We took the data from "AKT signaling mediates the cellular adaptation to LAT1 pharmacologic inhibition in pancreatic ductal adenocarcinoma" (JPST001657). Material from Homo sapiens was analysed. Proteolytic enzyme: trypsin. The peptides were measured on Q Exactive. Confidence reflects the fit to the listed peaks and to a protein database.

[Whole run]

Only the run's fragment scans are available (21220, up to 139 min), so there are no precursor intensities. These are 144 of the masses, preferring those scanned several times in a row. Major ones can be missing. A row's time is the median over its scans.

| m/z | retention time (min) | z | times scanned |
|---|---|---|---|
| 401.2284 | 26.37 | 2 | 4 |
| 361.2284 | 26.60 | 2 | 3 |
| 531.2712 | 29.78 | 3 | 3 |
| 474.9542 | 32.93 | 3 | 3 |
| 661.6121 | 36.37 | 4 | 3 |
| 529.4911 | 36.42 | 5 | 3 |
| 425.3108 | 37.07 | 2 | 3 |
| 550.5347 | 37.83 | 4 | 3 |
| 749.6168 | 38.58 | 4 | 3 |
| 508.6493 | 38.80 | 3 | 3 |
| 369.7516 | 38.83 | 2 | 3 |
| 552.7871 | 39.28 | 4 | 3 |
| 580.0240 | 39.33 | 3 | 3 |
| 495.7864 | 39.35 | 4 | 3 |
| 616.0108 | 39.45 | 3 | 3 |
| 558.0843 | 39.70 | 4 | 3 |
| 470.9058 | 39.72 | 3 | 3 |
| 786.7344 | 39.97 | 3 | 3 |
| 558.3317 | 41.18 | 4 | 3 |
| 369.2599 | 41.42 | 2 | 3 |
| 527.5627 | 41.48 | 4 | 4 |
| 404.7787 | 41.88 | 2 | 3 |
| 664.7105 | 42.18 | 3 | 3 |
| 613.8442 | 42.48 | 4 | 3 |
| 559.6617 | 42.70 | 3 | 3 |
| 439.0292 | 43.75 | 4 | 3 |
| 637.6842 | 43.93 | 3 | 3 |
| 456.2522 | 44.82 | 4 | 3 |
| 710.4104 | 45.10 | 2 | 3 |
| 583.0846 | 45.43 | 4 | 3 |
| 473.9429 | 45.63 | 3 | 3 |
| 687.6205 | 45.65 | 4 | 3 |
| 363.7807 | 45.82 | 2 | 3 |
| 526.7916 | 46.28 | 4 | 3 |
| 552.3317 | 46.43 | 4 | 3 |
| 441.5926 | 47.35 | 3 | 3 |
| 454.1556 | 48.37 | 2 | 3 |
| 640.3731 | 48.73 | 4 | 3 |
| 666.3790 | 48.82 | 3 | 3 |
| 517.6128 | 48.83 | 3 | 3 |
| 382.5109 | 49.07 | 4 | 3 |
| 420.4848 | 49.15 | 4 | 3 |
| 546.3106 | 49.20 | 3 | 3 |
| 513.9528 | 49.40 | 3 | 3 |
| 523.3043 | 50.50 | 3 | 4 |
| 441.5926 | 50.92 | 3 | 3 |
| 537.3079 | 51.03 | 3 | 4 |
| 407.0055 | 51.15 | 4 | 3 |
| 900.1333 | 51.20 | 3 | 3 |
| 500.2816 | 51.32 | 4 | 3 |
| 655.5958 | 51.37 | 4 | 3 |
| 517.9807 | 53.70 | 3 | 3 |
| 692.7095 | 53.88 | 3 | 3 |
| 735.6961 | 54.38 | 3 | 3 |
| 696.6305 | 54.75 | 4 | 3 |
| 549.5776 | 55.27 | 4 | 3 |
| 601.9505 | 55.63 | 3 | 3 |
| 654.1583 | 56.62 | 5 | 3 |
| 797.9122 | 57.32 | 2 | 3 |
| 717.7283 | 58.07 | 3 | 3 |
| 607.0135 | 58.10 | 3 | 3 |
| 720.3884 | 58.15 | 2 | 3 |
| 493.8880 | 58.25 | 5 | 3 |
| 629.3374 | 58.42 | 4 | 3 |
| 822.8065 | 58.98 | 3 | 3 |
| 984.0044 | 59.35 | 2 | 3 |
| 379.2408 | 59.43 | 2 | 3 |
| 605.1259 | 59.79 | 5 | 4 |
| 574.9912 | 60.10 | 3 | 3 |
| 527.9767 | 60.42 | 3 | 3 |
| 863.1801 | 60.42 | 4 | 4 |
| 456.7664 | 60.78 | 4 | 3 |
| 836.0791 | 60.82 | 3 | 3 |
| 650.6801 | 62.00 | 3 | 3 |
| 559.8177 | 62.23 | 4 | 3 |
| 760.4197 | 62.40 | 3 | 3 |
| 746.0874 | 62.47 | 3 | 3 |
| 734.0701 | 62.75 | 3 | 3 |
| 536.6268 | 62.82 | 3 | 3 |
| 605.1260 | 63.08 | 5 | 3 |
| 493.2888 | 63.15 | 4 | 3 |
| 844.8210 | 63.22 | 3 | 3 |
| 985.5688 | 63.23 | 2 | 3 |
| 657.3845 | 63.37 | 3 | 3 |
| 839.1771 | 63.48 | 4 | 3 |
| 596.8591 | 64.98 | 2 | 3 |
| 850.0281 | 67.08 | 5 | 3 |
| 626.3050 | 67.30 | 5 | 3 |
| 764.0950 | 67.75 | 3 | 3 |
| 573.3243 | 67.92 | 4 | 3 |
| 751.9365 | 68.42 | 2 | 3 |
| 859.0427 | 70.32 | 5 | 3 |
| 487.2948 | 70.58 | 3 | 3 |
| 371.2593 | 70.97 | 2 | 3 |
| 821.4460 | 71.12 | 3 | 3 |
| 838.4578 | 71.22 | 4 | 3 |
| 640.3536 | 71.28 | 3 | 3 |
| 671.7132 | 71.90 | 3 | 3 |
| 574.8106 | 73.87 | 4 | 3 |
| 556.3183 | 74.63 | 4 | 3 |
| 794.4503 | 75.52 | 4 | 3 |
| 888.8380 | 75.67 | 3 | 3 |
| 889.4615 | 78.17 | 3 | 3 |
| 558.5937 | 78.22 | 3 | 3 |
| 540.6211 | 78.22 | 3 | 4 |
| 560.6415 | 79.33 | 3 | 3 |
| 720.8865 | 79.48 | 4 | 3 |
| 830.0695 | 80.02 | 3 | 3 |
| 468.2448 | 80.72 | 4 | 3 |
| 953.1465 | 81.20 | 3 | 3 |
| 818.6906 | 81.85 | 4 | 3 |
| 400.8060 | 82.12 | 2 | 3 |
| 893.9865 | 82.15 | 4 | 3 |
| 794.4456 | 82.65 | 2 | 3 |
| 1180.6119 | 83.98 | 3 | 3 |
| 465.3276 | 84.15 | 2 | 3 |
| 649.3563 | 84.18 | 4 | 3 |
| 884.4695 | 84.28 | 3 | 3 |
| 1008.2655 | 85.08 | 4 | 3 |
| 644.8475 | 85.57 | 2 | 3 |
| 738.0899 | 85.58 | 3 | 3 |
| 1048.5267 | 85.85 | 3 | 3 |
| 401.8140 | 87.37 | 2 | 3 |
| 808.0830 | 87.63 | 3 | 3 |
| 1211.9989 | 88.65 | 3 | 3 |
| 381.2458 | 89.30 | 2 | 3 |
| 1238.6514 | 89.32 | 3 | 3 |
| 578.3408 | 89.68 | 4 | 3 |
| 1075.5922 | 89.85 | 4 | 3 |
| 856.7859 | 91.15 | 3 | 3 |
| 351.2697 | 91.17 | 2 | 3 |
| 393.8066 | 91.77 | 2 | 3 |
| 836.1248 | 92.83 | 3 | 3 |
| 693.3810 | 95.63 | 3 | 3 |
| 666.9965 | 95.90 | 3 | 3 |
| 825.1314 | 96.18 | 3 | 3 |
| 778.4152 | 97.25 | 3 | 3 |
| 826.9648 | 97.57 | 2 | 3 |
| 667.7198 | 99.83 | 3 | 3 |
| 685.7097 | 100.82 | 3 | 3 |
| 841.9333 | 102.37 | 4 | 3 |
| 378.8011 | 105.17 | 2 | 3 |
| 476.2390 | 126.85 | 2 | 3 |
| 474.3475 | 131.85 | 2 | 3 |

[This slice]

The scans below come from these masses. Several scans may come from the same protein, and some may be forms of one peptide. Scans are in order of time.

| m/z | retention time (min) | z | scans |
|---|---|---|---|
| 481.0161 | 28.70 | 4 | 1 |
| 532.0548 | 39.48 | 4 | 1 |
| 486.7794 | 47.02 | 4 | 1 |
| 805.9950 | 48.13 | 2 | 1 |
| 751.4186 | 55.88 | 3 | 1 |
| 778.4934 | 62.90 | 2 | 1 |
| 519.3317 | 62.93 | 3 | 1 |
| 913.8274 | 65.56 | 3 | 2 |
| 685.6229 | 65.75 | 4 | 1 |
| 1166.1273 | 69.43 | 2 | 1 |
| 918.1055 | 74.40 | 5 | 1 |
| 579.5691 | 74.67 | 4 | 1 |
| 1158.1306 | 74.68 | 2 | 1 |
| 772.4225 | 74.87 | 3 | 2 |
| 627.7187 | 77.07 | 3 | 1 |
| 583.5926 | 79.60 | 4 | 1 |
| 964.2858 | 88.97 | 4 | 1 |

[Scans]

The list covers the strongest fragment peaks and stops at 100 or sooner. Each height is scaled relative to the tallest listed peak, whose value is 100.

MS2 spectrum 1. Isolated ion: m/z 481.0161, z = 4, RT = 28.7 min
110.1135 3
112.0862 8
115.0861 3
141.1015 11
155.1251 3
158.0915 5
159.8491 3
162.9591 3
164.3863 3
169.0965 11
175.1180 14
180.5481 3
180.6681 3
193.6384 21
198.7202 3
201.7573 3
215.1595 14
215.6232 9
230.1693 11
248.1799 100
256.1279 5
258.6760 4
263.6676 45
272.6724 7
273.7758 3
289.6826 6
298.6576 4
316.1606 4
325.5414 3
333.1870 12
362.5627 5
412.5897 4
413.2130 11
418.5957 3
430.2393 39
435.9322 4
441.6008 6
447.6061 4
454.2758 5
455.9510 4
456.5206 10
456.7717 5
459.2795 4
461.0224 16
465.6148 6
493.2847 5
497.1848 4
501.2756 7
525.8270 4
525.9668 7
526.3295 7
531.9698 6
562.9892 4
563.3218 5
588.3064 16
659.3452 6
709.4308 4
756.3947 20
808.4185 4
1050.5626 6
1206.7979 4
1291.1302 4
Suggested sequence: (tmt)-RAS(ph)PSK(tmt)PASAPASR 0.95
Source protein: Microtubule-associated protein 4 (MAP4, P27816)
Peak annotations: 263.6676 b3-H3PO4(2+), 430.2393 y4, 193.6384 b1(2+), 756.3947 y8, 588.3064 y6, 175.1180 y1, 333.1870 y3, 413.2130 y4-NH3, 230.1693 whole tag, 456.5206 p-H3PO4(4+), 215.6232 y4(2+), 112.0862 immonium R-NH3, 501.2756 y5, 526.3295 b3-H3PO4, 659.3452 y7, 256.1279 internal PAS, 158.0915 y1-NH3, 456.7717 p-H3PO4(4+)+i, 316.1606 y3-NH3

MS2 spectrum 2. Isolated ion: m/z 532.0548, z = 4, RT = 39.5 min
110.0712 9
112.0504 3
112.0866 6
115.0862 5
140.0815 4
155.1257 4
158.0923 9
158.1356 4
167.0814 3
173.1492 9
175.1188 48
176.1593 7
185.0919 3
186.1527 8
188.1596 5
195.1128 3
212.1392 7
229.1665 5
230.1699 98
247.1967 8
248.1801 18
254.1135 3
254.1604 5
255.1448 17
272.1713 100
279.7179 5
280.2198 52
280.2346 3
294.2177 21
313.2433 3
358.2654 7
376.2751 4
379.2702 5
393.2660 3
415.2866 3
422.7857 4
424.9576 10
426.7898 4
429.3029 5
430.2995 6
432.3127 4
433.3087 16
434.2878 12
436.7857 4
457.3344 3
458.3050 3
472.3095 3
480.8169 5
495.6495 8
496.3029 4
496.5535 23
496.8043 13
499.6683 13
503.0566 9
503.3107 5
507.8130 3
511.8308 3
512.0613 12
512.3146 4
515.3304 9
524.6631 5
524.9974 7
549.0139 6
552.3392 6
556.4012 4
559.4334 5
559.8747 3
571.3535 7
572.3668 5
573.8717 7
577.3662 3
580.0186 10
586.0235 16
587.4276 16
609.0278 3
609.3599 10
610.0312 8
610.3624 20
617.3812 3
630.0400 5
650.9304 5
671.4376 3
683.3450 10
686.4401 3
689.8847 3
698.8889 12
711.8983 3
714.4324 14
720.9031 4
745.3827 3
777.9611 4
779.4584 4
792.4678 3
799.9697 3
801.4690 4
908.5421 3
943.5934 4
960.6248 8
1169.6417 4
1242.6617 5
Suggested sequence: (tmt)-K(tmt)PTSAK(tmt)PSSTT(ph)PR 0.65; or (tmt)-K(tmt)PTSAK(tmt)PS(ph)STTPR 0.15; or (tmt)-K(tmt)PTSAK(tmt)PSS(ph)TTPR 0.10; or (tmt)-K(tmt)PTSAK(tmt)PSST(ph)TPR 0.05
Positional isomers that this scan does not fully resolve.
Source protein: Microtubule-associated protein 4 (MAP4, P27816)
Peak annotations for the first candidate: 272.1713 y2, 230.1699 whole tag, 175.1188 y1, 294.2177 b1(2+), 255.1448 y2-NH3, 587.4276 b1, 714.4324 internal PTSAK(tmt), 434.2878 b6(3+), 158.0923 y1-NH3, 495.6495 b8(3+), 524.9974 b9(3+)+i, 112.0866 immonium R-NH3, 254.1604 y2-H2O, 559.4334 a1, 524.6631 b9(3+), 650.9304 b6(2+), 943.5934 b5, 720.9031 y12-H3PO4(2+), 777.9611 b9-NH3(2+), 436.7857 b4(2+), 393.2660 b3(2+), 617.3812 internal TSAK(tmt), 472.3095 b5(2+)

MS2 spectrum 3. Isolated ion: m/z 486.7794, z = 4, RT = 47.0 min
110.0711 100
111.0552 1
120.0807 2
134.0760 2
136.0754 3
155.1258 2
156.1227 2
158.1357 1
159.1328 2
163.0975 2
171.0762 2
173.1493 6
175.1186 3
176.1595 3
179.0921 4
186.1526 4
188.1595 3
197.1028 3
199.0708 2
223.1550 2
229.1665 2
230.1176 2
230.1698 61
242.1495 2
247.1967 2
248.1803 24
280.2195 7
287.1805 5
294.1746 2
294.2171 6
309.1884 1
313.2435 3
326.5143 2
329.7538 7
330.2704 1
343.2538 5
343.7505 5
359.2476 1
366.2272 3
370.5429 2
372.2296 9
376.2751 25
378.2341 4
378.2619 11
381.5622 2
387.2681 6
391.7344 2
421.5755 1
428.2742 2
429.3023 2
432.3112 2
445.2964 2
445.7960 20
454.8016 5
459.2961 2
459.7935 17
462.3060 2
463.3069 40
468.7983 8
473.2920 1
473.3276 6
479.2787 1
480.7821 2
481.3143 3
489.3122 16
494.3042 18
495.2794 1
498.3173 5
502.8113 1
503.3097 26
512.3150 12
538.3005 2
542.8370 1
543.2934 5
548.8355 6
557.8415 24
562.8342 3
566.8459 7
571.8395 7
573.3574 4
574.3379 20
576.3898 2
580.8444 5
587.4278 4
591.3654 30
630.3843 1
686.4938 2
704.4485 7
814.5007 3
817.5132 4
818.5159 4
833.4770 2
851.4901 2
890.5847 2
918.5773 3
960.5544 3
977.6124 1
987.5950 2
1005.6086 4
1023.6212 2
Suggested sequence: (tmt)-K(tmt)VS(ph)YSHIQSK(tmt) 0.80; or (tmt)-K(tmt)VSYS(ph)HIQSK(tmt) 0.20
Positional isomers that this scan does not fully resolve.
Source protein: Microtubule-associated protein 4 (MAP4, P27816)
Peak annotations for the first candidate: 110.0711 immonium H, 230.1698 whole tag, 463.3069 y2, 591.3654 y3, 503.3097 b5-H3PO4(2+), 376.2751 y1, 574.3379 y3-NH3, 459.7935 b4-H3PO4(2+), 378.2619 b3-H3PO4(2+), 704.4485 y4, 571.8395 b6-H3PO4(2+), 294.2171 b1(2+), 543.2934 b5-H2O(2+), 343.7505 b2(2+), 287.1805 y3-H2O(2+), 1005.6086 b5-H3PO4, 587.4278 b1, 573.3574 y3-H2O, 136.0754 immonium Y, 918.5773 b4-H3PO4, 223.1550 y2-H2O(2+), 445.2964 y2-H2O, 686.4938 b2, 242.1495 internal IQ, 359.2476 y1-NH3

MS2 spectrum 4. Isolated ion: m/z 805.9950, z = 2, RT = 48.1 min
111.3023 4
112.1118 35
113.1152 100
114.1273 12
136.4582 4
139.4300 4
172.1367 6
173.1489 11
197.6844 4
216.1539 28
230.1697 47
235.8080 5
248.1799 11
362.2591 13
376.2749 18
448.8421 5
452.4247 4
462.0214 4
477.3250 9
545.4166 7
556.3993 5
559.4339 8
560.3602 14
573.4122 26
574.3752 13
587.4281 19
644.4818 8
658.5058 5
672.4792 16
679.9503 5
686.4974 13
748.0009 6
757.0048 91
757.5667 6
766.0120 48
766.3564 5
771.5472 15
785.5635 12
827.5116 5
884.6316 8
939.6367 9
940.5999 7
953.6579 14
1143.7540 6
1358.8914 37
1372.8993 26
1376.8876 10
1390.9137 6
Suggested sequence: no peptide assigned

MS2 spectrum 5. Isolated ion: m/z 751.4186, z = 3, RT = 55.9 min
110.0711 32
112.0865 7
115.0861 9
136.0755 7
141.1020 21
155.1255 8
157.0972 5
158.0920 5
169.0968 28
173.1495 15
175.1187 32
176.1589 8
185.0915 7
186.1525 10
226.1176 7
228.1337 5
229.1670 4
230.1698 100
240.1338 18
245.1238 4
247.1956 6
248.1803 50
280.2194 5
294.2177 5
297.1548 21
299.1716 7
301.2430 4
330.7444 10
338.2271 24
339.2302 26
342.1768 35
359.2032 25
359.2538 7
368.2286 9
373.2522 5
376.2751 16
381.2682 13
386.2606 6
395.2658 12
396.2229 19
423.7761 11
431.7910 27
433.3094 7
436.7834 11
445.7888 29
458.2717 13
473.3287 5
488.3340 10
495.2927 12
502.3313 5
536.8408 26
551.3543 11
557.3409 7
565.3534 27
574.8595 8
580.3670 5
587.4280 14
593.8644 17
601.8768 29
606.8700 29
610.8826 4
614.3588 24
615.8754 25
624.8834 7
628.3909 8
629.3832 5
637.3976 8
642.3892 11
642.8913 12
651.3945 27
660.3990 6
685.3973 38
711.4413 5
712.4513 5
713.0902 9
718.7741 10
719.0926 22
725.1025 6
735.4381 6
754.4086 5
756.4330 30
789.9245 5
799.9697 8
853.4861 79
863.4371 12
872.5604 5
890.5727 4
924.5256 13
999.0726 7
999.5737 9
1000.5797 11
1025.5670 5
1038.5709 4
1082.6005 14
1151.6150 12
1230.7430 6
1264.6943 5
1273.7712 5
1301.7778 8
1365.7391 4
Suggested sequence: (tmt)-K(tmt)TTTLS(ph)GTAPAAGVVPSR 0.99
Source protein: Microtubule-associated protein 4 (MAP4, P27816)
Peak annotations: 230.1698 whole tag, 853.4861 y9, 685.3973 y7, 342.1768 y3-NH3, 175.1187 y1, 756.4330 y8, 445.7888 b4(2+), 169.0968 internal AP, 651.3945 b9-H3PO4(2+), 565.3534 b7-H3PO4(2+), 536.8408 b6-H3PO4(2+), 359.2032 y3, 615.8754 b8-H3PO4(2+), 614.3588 y6, 297.1548 internal PAAG, 141.1020 internal AP-CO, 396.2229 internal PAAGV, 240.1338 internal APA, 1082.6005 y12, 587.4280 b1, 458.2717 y4, 924.5256 y10, 395.2658 b3(2+), 495.2927 internal PAAGVV, 1151.6150 y13-H3PO4, 436.7834 b4-H2O(2+), 1301.7778 b9-H3PO4, 557.3409 y5, 112.0865 immonium R-NH3, 299.1716 y6-NH3(2+), 185.0915 internal PS, 386.2606 b3-H2O(2+), 1230.7430 b8-H3PO4, 735.4381 b11-H3PO4(2+), 1025.5670 y11, 294.2177 b1(2+), 158.0920 y1-NH3, 502.3313 b5(2+), 157.0972 internal GV, 1264.6943 y14-H3PO4, 872.5604 b4-H2O, 228.1337 internal AGV, 245.1238 y2-NH3, 890.5727 b4, 1365.7391 y15-H3PO4

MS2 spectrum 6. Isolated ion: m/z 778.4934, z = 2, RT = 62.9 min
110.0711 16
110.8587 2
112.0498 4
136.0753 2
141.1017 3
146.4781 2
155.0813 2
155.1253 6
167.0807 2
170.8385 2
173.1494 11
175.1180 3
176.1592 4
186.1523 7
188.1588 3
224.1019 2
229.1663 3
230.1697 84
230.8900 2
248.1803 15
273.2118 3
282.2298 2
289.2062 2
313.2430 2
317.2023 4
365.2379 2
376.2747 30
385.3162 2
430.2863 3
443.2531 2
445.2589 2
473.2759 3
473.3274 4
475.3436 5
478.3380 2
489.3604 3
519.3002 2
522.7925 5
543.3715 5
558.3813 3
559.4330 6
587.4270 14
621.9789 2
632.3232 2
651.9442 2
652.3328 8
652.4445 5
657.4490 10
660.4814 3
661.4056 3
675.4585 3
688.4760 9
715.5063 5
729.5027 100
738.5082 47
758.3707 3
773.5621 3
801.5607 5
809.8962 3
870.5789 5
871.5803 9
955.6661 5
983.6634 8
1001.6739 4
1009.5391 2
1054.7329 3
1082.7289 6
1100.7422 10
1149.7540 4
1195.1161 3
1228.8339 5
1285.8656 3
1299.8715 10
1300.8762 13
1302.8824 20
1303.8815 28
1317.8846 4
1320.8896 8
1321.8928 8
Suggested sequence: (tmt)-K(tmt)TLS(ph)LVK(tmt) 0.99
Source protein: Endoplasmic reticulum-Golgi intermediate compartment protein 2 (ERGIC2, Q96RQ1)
Peak annotations: 729.5027 p-H3PO4(2+), 230.1697 whole tag, 376.2747 y1, 587.4270 b1, 657.4490 y4-H3PO4, 871.5803 y6-H3PO4, 688.4760 b2, 983.6634 b5-H3PO4, 559.4330 a1, 1082.7289 b6-H3PO4, 475.3436 y2, 870.5789 b4-H3PO4, 801.5607 b3, 660.4814 a2, 773.5621 a3

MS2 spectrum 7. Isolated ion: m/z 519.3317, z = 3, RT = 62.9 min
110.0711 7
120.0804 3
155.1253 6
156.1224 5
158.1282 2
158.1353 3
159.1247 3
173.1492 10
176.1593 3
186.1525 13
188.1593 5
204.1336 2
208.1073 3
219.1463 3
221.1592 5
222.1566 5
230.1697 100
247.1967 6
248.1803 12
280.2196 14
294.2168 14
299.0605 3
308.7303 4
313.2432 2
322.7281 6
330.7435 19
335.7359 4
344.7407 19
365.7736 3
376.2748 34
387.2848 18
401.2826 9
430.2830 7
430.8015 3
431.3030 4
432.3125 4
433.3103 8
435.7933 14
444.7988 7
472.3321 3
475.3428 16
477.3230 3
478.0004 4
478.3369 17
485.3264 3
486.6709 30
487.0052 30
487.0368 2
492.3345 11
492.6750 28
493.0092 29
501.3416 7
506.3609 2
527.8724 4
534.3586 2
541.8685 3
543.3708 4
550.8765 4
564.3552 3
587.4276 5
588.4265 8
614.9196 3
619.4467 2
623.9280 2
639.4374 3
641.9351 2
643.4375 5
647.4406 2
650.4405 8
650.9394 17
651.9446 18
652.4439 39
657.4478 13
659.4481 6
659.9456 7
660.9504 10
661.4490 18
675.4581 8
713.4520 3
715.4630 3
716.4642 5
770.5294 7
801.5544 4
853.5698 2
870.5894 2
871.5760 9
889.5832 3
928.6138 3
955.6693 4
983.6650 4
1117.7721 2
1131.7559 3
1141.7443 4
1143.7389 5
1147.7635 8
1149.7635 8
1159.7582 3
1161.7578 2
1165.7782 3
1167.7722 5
The same neutral mass as scan 6, at another charge and at about the same time. Recurring here: scan 6's b1, b3, y1 and y2.
Suggested sequence: (tmt)-K(tmt)TLS(ph)LVK(tmt) 0.99
Source protein: Endoplasmic reticulum-Golgi intermediate compartment protein 2 (ERGIC2, Q96RQ1)
Peak annotations: 230.1697 whole tag, 376.2748 y1, 487.0052 p-H3PO4(3+)+i, 486.6709 p-H3PO4(3+), 344.7407 b2(2+), 475.3428 y2, 435.7933 b4-H3PO4(2+), 294.2168 b1(2+), 657.4478 y4-H3PO4, 492.3345 b5-H3PO4(2+), 871.5760 y6-H3PO4, 401.2826 b3(2+), 588.4265 y3, 770.5294 y5-H3PO4, 587.4276 b1, 983.6650 b5-H3PO4, 801.5544 b3, 335.7359 b2-H2O(2+), 541.8685 b6-H3PO4(2+)

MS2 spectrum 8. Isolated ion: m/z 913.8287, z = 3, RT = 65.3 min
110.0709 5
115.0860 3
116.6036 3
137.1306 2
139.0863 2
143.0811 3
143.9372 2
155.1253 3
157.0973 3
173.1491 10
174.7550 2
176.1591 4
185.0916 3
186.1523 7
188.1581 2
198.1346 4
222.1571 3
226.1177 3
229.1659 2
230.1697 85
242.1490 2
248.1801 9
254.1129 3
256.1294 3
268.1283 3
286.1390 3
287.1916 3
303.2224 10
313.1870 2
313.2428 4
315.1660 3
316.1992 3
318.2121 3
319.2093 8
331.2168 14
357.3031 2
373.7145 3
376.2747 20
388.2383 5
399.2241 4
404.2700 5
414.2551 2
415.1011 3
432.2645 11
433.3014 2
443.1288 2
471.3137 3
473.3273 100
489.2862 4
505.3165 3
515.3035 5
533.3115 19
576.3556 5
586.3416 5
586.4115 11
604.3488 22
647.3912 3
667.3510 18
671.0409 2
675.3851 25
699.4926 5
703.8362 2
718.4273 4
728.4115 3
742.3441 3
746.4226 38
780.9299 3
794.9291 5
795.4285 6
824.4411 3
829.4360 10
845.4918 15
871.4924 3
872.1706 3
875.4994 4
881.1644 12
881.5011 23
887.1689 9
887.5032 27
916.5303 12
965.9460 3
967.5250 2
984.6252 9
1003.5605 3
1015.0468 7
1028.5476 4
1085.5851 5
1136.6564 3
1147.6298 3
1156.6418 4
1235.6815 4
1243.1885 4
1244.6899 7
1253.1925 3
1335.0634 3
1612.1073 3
Suggested sequence: (tmt)-TTTAAAVASTGPSSRS(ph)PSTLLPK(tmt) 0.85
Source protein: Microtubule-associated protein 4 (MAP4, P27816)
Peak annotations: 473.3273 y2, 230.1697 whole tag, 746.4226 b6, 675.3851 b5, 881.5011 p-H3PO4(3+)+i, 604.3488 b4, 376.2747 y1, 533.3115 b3, 845.4918 b7, 331.2168 b1, 916.5303 b8, 881.1644 p-H3PO4(3+), 586.4115 y3, 432.2645 b2, 303.2224 a1, 829.4360 b16-H3PO4(2+), 984.6252 y7, 795.4285 b15(2+)+i, 576.3556 a4, 586.3416 b4-H2O, 699.4926 y4, 794.9291 b15(2+), 404.2700 a2, 515.3035 b3-H2O, 399.2241 internal PSTL, 718.4273 a6, 1028.5476 b20-H3PO4(2+), 185.0916 internal PS, 115.0860 internal AA-CO, 1003.5605 b9, 315.1660 internal TAAA, 505.3165 a3, 728.4115 b6-H2O, 647.3912 a5, 157.0973 internal PS-CO, 268.1283 internal PST-H2O, 256.1294 internal TGP, 143.0811 internal AA, 286.1390 internal PST, 242.1490 internal AAV, 414.2551 b2-H2O, 313.1870 internal AAAV

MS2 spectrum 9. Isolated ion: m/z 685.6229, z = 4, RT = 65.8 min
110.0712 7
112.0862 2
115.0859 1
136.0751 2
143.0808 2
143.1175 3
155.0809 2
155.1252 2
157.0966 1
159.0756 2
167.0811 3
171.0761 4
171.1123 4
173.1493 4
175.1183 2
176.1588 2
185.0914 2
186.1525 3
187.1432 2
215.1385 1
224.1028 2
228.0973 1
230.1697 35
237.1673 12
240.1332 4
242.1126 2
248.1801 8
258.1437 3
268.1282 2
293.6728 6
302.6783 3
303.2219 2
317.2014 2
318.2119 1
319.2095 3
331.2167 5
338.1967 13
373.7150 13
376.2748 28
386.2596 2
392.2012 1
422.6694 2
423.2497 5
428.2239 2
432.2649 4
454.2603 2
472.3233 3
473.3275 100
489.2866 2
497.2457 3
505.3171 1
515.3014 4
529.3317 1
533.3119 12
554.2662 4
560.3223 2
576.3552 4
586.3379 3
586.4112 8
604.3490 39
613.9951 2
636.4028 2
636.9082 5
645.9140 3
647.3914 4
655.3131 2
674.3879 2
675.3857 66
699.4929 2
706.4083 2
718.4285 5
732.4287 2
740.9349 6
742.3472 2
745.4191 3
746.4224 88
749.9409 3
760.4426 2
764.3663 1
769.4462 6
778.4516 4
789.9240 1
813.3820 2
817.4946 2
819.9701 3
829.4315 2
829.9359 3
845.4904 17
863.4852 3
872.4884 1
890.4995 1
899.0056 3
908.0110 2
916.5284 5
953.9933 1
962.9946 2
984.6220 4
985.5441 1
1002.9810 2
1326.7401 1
Same neutral mass as scan 8, in a different charge state and at about the same time. Shared peaks include scan 8's b6, b7, b8, y1, y2, y3, y4 and y7.
Suggested sequence: (tmt)-TTTAAAVASTGPSSRS(ph)PSTLLPK(tmt) 0.60; or (tmt)-TTTAAAVASTGPSS(ph)RSPSTLLPK(tmt) 0.15; or (tmt)-TTTAAAVASTGPS(ph)SRSPSTLLPK(tmt) 0.15
Positional isomers that this scan does not fully resolve.
Source protein: Microtubule-associated protein 4 (MAP4, P27816)
Peak annotations for the first candidate: 473.3275 y2, 746.4224 b6, 675.3857 b5, 604.3490 b4, 230.1697 whole tag, 376.2748 y1, 845.4904 b7, 237.1673 y2(2+), 533.3119 b3, 586.4112 y3, 740.9349 y12-H3PO4(2+), 769.4462 y13-H3PO4(2+), 916.5284 b8, 718.4285 a6, 331.2167 b1, 515.3014 b3-H2O, 576.3552 a4, 647.3914 a5, 432.2649 b2, 984.6220 y7, 171.1123 internal AV, 240.1332 internal VAS-H2O, 829.9359 b16-H3PO4(2+)+i, 586.3379 b4-H2O, 863.4852 y15-H3PO4(2+), 143.1175 internal AV-CO, 167.0811 internal PS-H2O, 819.9701 y14-H3PO4(2+), 258.1437 internal VAS, 899.0056 y16-H3PO4(2+), 224.1028 internal GPS-H2O, 699.4929 y4, 829.4315 b16-H3PO4(2+), 817.4946 a7, 143.0808 internal AA, 242.1126 internal GPS, 185.0914 internal PS, 155.0809 internal GP, 159.0756 internal AS, 428.2239 internal PSSR, 303.2219 a1, 112.0862 immonium R-NH3, 187.1432 internal TL-CO, 157.0966 internal PS-CO, 505.3171 a3, 215.1385 internal TL, 115.0859 internal AA-CO, 985.5441 b9-H2O, 789.9240 y12(2+)

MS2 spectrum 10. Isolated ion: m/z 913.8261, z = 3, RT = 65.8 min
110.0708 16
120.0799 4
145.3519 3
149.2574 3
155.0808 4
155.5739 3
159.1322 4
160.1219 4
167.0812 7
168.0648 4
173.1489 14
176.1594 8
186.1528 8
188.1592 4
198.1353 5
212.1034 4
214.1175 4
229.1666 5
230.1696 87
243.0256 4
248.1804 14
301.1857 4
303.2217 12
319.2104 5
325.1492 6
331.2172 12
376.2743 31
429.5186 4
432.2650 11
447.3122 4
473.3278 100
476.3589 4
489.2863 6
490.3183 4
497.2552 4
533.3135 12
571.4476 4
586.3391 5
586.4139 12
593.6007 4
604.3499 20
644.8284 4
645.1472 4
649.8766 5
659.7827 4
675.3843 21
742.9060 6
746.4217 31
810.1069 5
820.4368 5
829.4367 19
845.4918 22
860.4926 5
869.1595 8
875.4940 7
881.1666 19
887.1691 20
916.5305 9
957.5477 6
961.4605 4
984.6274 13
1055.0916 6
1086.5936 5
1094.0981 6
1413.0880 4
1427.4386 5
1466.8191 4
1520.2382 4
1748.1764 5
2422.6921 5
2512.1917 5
The same precursor as scan 8. The peaks in common include that scan's b5, b6, b7, b8, y1, y2, y3 and y7.
Suggested sequence: (tmt)-TTTAAAVASTGPSSRS(ph)PSTLLPK(tmt) 0.75; or (tmt)-TTTAAAVAS(ph)TGPSSRSPSTLLPK(tmt) 0.05; or (tmt)-TTTAAAVAST(ph)GPSSRSPSTLLPK(tmt) 0.05; or (tmt)-TTTAAAVASTGPSS(ph)RSPSTLLPK(tmt) 0.05
Positional isomers that this scan does not fully resolve.
Source protein: Microtubule-associated protein 4 (MAP4, P27816)
Peak annotations for the first candidate: 473.3278 y2, 230.1696 whole tag, 376.2743 y1, 746.4217 b6, 845.4918 b7, 675.3843 b5, 604.3499 b4, 881.1666 p-H3PO4(3+), 829.4367 b16-H3PO4(2+), 984.6274 y7, 586.4139 y3, 303.2217 a1, 533.3135 b3, 331.2172 b1, 432.2650 b2, 916.5305 b8, 1055.0916 y20-H3PO4(2+), 586.3391 b4-H2O, 1086.5936 b10-H2O, 961.4605 b18-H2O(2+), 214.1175 internal AAA, 155.0808 internal GP

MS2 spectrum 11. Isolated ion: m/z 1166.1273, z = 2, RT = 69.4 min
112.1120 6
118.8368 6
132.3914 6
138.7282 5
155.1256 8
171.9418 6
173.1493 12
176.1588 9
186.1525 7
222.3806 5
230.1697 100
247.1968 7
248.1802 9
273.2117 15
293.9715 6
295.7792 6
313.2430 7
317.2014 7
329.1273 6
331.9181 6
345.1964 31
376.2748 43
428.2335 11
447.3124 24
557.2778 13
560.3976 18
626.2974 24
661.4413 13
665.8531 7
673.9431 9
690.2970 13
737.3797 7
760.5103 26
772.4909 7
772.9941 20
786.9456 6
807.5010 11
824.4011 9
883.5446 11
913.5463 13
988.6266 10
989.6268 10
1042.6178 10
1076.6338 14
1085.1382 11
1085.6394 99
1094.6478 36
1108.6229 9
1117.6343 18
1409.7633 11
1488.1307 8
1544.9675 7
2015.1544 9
Suggested sequence: (tmt)-DM(ox)ES(ph)PTK(tmt)LDVTLAK(tmt) 0.98
Source protein: Microtubule-associated protein 4 (MAP4, P27816)
Peak annotations: 230.1697 whole tag, 376.2748 y1, 345.1964 b1, 760.5103 y5, 447.3124 y2, 560.3976 y3, 557.2778 b3-CH4SO, 690.2970 b4-H3PO4, 661.4413 y4, 428.2335 b2-CH4SO, 883.5446 internal PTK(tmt)LDV, 989.6268 y7+i, 988.6266 y7, 737.3797 b9-H3PO4(2+), 772.4909 y10(2+), 317.2014 a1

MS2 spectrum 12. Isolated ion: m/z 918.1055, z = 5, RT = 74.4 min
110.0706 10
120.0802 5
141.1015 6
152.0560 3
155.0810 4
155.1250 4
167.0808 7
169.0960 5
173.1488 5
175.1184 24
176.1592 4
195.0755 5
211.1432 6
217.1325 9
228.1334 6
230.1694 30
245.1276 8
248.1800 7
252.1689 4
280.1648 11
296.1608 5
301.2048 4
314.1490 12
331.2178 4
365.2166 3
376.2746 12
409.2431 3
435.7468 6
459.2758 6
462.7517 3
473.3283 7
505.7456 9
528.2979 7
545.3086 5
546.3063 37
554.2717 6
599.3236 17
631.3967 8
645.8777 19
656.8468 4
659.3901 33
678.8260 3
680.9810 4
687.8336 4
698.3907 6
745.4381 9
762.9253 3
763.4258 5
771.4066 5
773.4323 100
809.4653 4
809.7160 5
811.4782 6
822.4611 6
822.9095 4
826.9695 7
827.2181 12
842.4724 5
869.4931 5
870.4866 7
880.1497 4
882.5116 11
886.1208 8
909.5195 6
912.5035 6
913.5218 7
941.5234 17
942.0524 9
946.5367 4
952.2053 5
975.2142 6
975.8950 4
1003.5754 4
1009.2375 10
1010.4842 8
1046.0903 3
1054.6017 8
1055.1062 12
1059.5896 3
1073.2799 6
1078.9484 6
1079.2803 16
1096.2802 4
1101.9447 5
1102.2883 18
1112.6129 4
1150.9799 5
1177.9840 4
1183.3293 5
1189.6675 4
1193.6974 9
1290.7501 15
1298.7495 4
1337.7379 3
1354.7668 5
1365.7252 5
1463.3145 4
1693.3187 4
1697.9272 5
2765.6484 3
Suggested sequence: (tmt)-TQSLNPAPFS(ph)PLTAQQMK(tmt)PEK(tmt)PSTLQRPQETVIR 0.80; or (tmt)-TQSLNPAPFSPLT(ph)AQQMK(tmt)PEK(tmt)PSTLQRPQETVIR 0.10
Positional isomers that this scan does not fully resolve.
Source protein: Afadin (AFDN, P55196)
Peak annotations for the first candidate: 773.4323 b5, 546.3063 b3, 659.3901 b4, 230.1694 whole tag, 175.1184 y1, 941.5234 b7, 1079.2803 y24(3+)+i, 1055.1062 y16(2+)+i, 745.4381 a5, 1054.6017 y16(2+), 631.3967 a4, 528.2979 b3-H2O, 870.4866 b6, 913.5218 a7, 459.2758 b2, 975.2142 y21(3+), 1078.9484 y24(3+), 120.0802 immonium F, 869.4931 internal PEK(tmt)PST, 842.4724 y7, 763.4258 y13(2+)+i, 331.2178 b1, 1298.7495 y18(2+), 1046.0903 y16-NH3(2+), 762.9253 y13(2+)

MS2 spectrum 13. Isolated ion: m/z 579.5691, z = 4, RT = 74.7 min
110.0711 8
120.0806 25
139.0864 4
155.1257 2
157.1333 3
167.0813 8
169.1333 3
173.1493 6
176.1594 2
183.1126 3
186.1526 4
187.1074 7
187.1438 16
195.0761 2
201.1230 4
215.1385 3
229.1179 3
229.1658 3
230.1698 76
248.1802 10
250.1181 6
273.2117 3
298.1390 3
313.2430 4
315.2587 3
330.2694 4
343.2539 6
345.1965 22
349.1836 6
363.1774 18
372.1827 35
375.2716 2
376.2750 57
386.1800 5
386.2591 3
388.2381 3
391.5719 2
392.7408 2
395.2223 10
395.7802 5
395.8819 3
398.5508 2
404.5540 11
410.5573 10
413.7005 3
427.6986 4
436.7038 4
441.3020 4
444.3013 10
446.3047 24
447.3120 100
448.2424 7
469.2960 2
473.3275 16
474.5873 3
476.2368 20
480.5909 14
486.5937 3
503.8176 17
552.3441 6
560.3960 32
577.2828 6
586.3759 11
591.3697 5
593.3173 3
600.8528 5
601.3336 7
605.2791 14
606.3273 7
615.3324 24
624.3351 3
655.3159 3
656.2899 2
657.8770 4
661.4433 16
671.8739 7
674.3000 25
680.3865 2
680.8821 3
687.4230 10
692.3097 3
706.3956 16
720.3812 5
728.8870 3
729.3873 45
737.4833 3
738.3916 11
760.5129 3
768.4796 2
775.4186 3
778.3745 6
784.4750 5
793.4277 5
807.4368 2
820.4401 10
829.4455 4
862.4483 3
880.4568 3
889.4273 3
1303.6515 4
Relative to scan 11, this peptide measures about 15.99 Da lighter. Recurring here: that scan's b1, y1, y2, y3, y4 and y5.
Suggested sequence: (tmt)-DMES(ph)PTK(tmt)LDVTLAK(tmt) 0.75; or (tmt)-DMESPT(ph)K(tmt)LDVTLAK(tmt) 0.25
Positional isomers that this scan does not fully resolve.
Source protein: Microtubule-associated protein 4 (MAP4, P27816)
Peak annotations for the first candidate: 447.3120 y2, 230.1698 whole tag, 376.2750 y1, 729.3873 b9-H3PO4(2+), 560.3960 y3, 674.3000 b4-H3PO4, 615.3324 b7-H3PO4(2+), 345.1965 b1, 476.2368 b2, 661.4433 y4, 605.2791 b3, 586.3759 internal K(tmt)LD, 687.4230 internal TK(tmt)LD, 671.8739 b8-H3PO4(2+), 448.2424 a2, 778.3745 b9(2+), 577.2828 a3, 784.4750 internal PTK(tmt)LD, 829.4455 b11-H3PO4(2+), 760.5129 y5, 655.3159 b7-H2O(2+)

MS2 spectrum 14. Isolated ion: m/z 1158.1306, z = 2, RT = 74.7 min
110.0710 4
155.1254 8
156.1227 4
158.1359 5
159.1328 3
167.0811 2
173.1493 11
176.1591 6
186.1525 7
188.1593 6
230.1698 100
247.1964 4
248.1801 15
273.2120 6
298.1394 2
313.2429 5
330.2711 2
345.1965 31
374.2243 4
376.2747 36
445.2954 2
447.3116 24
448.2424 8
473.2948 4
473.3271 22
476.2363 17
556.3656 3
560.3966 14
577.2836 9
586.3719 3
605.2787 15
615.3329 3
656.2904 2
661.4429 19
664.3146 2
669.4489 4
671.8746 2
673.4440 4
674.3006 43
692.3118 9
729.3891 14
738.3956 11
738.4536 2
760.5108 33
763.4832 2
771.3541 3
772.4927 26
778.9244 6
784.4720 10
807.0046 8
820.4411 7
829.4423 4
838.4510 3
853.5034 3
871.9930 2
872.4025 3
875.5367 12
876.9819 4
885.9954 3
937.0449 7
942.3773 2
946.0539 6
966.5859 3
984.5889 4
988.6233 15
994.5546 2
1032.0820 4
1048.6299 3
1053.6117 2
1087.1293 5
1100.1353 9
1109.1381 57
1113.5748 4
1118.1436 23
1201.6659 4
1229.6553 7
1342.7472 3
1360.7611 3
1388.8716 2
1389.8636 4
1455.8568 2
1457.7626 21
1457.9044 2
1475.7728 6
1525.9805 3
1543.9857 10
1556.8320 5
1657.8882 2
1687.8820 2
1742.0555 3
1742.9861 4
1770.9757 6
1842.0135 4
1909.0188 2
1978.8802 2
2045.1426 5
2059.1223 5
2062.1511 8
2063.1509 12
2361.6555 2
Relative to scan 11, the neutral mass is about 15.99 Da lighter. Recurring here: scan 11's b1, y1, y2, y3, y4, y5, y7 and y10(2+).
Suggested sequence: (tmt)-DMES(ph)PTK(tmt)LDVTLAK(tmt) 0.95
Source protein: Microtubule-associated protein 4 (MAP4, P27816)
Peak annotations: 230.1698 whole tag, 1109.1381 p-H3PO4(2+), 674.3006 b4-H3PO4, 376.2747 y1, 760.5108 y5, 345.1965 b1, 772.4927 y10(2+), 447.3116 y2, 1457.7626 b9-H3PO4, 661.4429 y4, 476.2363 b2, 988.6233 y7, 605.2787 b3, 729.3891 b9-H3PO4(2+), 560.3966 y3, 875.5367 y6, 784.4720 internal PTK(tmt)LD, 1543.9857 y10, 577.2836 a3, 448.2424 a2, 807.0046 y11-H3PO4(2+), 937.0449 y13-H3PO4(2+), 1229.6553 b7-H3PO4, 778.9244 b10-H3PO4(2+), 1770.9757 b12-H3PO4, 1556.8320 b10-H3PO4, 829.4423 b11-H3PO4(2+), 673.4440 y8(2+), 669.4489 internal PTK(tmt)L, 1842.0135 b13-H3PO4, 771.3541 b5-H3PO4, 1742.0555 y12-H3PO4, 615.3329 b7-H3PO4(2+), 1342.7472 b8-H3PO4, 556.3656 internal PTK(tmt), 586.3719 internal K(tmt)LD, 885.9954 b12-H3PO4(2+), 872.4025 b6-H3PO4, 1525.9805 y10-H2O, 671.8746 b8-H3PO4(2+), 763.4832 y10-H2O(2+), 1657.8882 b11-H3PO4, 664.3146 b7(2+)

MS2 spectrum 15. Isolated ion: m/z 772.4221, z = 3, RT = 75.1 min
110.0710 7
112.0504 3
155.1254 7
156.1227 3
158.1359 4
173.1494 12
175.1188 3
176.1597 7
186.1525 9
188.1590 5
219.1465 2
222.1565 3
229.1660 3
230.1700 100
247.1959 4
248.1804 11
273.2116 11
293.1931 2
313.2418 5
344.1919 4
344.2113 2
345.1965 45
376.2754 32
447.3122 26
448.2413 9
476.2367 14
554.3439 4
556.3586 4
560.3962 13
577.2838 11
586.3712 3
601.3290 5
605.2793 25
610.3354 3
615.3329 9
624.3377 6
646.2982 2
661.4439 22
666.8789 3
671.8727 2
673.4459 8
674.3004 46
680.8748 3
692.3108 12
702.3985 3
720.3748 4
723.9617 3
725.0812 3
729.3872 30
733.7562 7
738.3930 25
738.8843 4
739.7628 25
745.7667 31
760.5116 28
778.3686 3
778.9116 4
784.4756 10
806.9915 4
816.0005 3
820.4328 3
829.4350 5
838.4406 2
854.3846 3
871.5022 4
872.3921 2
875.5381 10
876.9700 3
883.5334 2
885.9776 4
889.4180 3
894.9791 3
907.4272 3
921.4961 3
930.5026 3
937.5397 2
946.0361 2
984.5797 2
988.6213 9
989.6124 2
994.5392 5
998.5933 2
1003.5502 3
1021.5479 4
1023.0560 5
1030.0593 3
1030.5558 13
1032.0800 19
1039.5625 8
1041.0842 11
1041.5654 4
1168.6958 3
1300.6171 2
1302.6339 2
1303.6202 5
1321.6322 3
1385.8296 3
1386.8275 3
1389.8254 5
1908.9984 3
Same neutral mass as scan 14, in a different charge state and at about the same time. Shared peaks include scan 14's y1, y2, y3, y4, y5, y6, y7 and y8(2+).
Suggested sequence: (tmt)-DMES(ph)PTK(tmt)LDVTLAK(tmt) 0.55; or (tmt)-DMESPT(ph)K(tmt)LDVTLAK(tmt) 0.40
Positional isomers that this scan does not fully resolve.
Source protein: Microtubule-associated protein 4 (MAP4, P27816)
Peak annotations for the first candidate: 230.1700 whole tag, 674.3004 b4-H3PO4, 345.1965 b1, 376.2754 y1, 729.3872 b9-H3PO4(2+), 760.5116 y5, 447.3122 y2, 605.2793 b3, 739.7628 p-H3PO4(3+), 661.4439 y4, 476.2367 b2, 560.3962 y3, 577.2838 a3, 875.5381 y6, 784.4756 internal PTK(tmt)LD, 615.3329 b7-H3PO4(2+), 988.6213 y7, 448.2413 a2, 673.4459 y8(2+), 778.3686 b9(2+), 723.9617 y9(2+), 586.3712 internal K(tmt)LD, 671.8727 b8-H3PO4(2+), 872.3921 b6-H3PO4

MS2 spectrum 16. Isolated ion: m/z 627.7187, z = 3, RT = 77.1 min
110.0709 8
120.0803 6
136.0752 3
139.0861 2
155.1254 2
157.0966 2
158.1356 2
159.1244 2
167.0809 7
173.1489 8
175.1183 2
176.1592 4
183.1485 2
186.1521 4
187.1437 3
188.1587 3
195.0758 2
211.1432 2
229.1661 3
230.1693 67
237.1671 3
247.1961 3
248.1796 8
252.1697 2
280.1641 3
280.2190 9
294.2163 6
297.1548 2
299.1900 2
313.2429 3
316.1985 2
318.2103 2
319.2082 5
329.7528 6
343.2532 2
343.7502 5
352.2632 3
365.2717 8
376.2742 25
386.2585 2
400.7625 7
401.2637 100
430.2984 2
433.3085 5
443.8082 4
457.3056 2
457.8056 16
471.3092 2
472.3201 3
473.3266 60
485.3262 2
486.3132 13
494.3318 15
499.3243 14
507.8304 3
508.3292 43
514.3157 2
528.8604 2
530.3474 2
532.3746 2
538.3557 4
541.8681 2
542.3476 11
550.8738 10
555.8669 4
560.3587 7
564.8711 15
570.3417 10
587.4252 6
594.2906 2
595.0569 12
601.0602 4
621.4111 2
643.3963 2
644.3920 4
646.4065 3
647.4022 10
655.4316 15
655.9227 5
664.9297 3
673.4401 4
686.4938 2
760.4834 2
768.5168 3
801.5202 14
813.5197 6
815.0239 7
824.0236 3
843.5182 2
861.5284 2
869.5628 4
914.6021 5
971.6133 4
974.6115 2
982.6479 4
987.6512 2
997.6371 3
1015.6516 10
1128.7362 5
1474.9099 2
Suggested sequence: (tmt)-K(tmt)VDLTLLS(ph)PK(tmt) 0.99
Source protein: a variant or close relative of Microtubule-associated protein 4 (MAP4, P27816)
Peak annotations: 401.2637 b3(2+), 230.1693 whole tag, 473.3266 y2, 508.3292 b5(2+), 376.2742 y1, 457.8056 b4(2+), 564.8711 b6(2+), 655.4316 y4-H3PO4, 499.3243 b5-H2O(2+), 801.5202 b3, 595.0569 p-H3PO4(3+), 542.3476 y3-H3PO4, 1015.6516 b5, 587.4252 b1, 294.2163 b1(2+), 914.6021 b4, 655.9227 b8-H3PO4(2+), 343.7502 b2(2+), 1128.7362 b6, 869.5628 y6-H3PO4, 555.8669 b6-H2O(2+), 982.6479 y7-H3PO4, 768.5168 y5-H3PO4, 997.6371 b5-H2O, 237.1671 y2(2+), 987.6512 a5, 621.4111 b7(2+), 686.4938 b2

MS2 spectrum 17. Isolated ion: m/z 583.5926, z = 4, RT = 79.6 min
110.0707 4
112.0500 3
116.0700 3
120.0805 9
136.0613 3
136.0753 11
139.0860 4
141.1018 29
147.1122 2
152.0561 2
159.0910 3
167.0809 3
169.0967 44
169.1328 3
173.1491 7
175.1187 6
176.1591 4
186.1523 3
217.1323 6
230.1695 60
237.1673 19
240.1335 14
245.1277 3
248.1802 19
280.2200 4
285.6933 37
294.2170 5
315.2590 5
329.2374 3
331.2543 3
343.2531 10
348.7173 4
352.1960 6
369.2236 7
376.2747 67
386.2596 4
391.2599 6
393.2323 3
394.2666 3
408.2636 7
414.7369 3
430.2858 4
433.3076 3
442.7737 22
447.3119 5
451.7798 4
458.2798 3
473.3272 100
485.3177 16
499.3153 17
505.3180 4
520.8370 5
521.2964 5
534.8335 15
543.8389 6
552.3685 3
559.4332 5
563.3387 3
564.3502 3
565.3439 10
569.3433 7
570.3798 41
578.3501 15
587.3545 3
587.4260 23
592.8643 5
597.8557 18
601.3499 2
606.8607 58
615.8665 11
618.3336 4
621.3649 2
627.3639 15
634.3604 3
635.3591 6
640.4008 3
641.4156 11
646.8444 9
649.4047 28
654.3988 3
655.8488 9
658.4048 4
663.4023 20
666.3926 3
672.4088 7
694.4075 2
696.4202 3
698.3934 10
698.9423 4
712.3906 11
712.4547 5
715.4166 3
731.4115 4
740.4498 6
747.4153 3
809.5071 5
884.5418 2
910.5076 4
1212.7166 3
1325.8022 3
Suggested sequence: (tmt)-K(tmt)PMS(ph)LASGLVPAAPPK(tmt) 0.98
Source protein: Microtubule-associated protein 4 (MAP4, P27816)
Peak annotations: 473.3272 y2, 376.2747 y1, 230.1695 whole tag, 606.8607 b8-H3PO4(2+), 169.0967 internal PA, 570.3798 y3, 285.6933 y3(2+), 141.1018 internal PA-CO, 587.4260 b1, 442.7737 b4-H3PO4(2+), 663.4023 b9-H3PO4(2+), 237.1673 y2(2+), 499.3153 b5-H3PO4(2+), 534.8335 b6-H3PO4(2+), 578.3501 b7-H3PO4(2+), 240.1335 internal PAA, 712.3906 b9(2+), 641.4156 y4, 646.8444 b8-H2O(2+), 655.8488 b8(2+), 408.2636 b3(2+), 559.4332 a1, 294.2170 b1(2+), 712.4547 y5, 809.5071 y6, 618.3336 b7-H2O(2+), 1212.7166 b8-H3PO4, 552.3685 y3-H2O, 1325.8022 b9-H3PO4, 884.5418 b4-H3PO4

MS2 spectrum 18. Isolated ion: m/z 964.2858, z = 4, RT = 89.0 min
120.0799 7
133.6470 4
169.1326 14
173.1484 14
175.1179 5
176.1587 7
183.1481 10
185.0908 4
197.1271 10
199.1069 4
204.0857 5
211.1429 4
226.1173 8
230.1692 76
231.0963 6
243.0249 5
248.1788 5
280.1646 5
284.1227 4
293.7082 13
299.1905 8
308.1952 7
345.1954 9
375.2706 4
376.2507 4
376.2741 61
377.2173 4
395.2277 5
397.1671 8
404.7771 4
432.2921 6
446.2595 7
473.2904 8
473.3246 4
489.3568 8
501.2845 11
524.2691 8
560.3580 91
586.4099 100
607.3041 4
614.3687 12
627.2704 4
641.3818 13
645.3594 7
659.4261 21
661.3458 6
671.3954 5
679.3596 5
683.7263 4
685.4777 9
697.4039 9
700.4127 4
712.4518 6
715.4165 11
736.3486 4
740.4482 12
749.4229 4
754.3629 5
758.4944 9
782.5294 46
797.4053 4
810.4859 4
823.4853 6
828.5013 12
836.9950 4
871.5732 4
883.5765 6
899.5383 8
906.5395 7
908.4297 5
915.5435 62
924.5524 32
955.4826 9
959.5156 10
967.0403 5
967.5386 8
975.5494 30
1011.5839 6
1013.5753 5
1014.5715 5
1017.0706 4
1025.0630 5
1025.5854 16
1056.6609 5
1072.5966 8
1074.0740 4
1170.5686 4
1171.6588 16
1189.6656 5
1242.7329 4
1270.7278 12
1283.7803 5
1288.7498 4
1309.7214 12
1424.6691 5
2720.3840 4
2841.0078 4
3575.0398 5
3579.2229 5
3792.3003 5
Suggested sequence: (tmt)-DGVLTLANNVT(ph)PAK(tmt)DVPPLSETEATPVPIK(tmt) 0.99
Source protein: Microtubule-associated protein 4 (MAP4, P27816)
Peak annotations: 586.4099 y3, 230.1692 whole tag, 376.2741 y1, 782.5294 y5, 975.5494 b15-H3PO4(2+), 641.3818 internal PAK(tmt)D, 293.7082 y3(2+), 1309.7214 b11-H3PO4, 614.3687 b4, 828.5013 b6, 740.4482 internal PAK(tmt)DV, 715.4165 b5, 501.2845 b3, 697.4039 b5-H2O, 685.4777 y4, 345.1954 b1, 473.2904 a3, 524.2691 internal PPLSE, 899.5383 b7, 489.3568 y2, 308.1952 internal PPL, 883.5765 y6, 1014.5715 b8+i, 1013.5753 b8, 395.2277 internal PPLS, 1074.0740 b16(2+), 810.4859 b6-H2O

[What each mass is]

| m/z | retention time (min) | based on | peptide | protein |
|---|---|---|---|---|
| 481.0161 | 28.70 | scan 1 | (tmt)-RAS(ph)PSK(tmt)PASAPASR | MAP4 |
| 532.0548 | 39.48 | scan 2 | (tmt)-K(tmt)PTSAK(tmt)PSSTT(ph)PR (site uncertain) | MAP4 |
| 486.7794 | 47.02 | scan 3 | (tmt)-K(tmt)VS(ph)YSHIQSK(tmt) (site uncertain) | MAP4 |
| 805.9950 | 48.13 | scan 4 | unassigned | - |
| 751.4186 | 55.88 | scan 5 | (tmt)-K(tmt)TTTLS(ph)GTAPAAGVVPSR | MAP4 |
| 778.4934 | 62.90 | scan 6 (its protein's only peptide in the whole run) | (tmt)-K(tmt)TLS(ph)LVK(tmt) | ERGIC2 (rests on one peptide) |
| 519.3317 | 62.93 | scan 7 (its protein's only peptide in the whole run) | (tmt)-K(tmt)TLS(ph)LVK(tmt) | ERGIC2 (rests on one peptide) |
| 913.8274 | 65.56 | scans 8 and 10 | (tmt)-TTTAAAVASTGPSSRS(ph)PSTLLPK(tmt) | MAP4 |
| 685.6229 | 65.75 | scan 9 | (tmt)-TTTAAAVASTGPSSRS(ph)PSTLLPK(tmt) (site uncertain) | MAP4 |
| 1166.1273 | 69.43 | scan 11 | (tmt)-DM(ox)ES(ph)PTK(tmt)LDVTLAK(tmt) | MAP4 |
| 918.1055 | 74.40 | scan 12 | (tmt)-TQSLNPAPFS(ph)PLTAQQMK(tmt)PEK(tmt)PSTLQRPQETVIR (site uncertain) | AFDN |
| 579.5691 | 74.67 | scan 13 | (tmt)-DMES(ph)PTK(tmt)LDVTLAK(tmt) (site uncertain) | MAP4 |
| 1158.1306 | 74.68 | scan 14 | (tmt)-DMES(ph)PTK(tmt)LDVTLAK(tmt) | MAP4 |
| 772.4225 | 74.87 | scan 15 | (tmt)-DMES(ph)PTK(tmt)LDVTLAK(tmt) (site uncertain) | MAP4 |
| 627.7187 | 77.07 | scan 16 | (tmt)-K(tmt)VDLTLLS(ph)PK(tmt) | a variant or close relative of MAP4 |
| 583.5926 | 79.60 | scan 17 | (tmt)-K(tmt)PMS(ph)LASGLVPAAPPK(tmt) | MAP4 |
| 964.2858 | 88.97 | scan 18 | (tmt)-DGVLTLANNVT(ph)PAK(tmt)DVPPLSETEATPVPIK(tmt) | MAP4 |

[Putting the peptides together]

- Scans 1, 2, 3, 5, 8, 9, 10, 11, 13, 14, 15, 16, 17 and 18: 9 peptides of Microtubule-associated protein 4 (MAP4, P27816) or of its close relatives.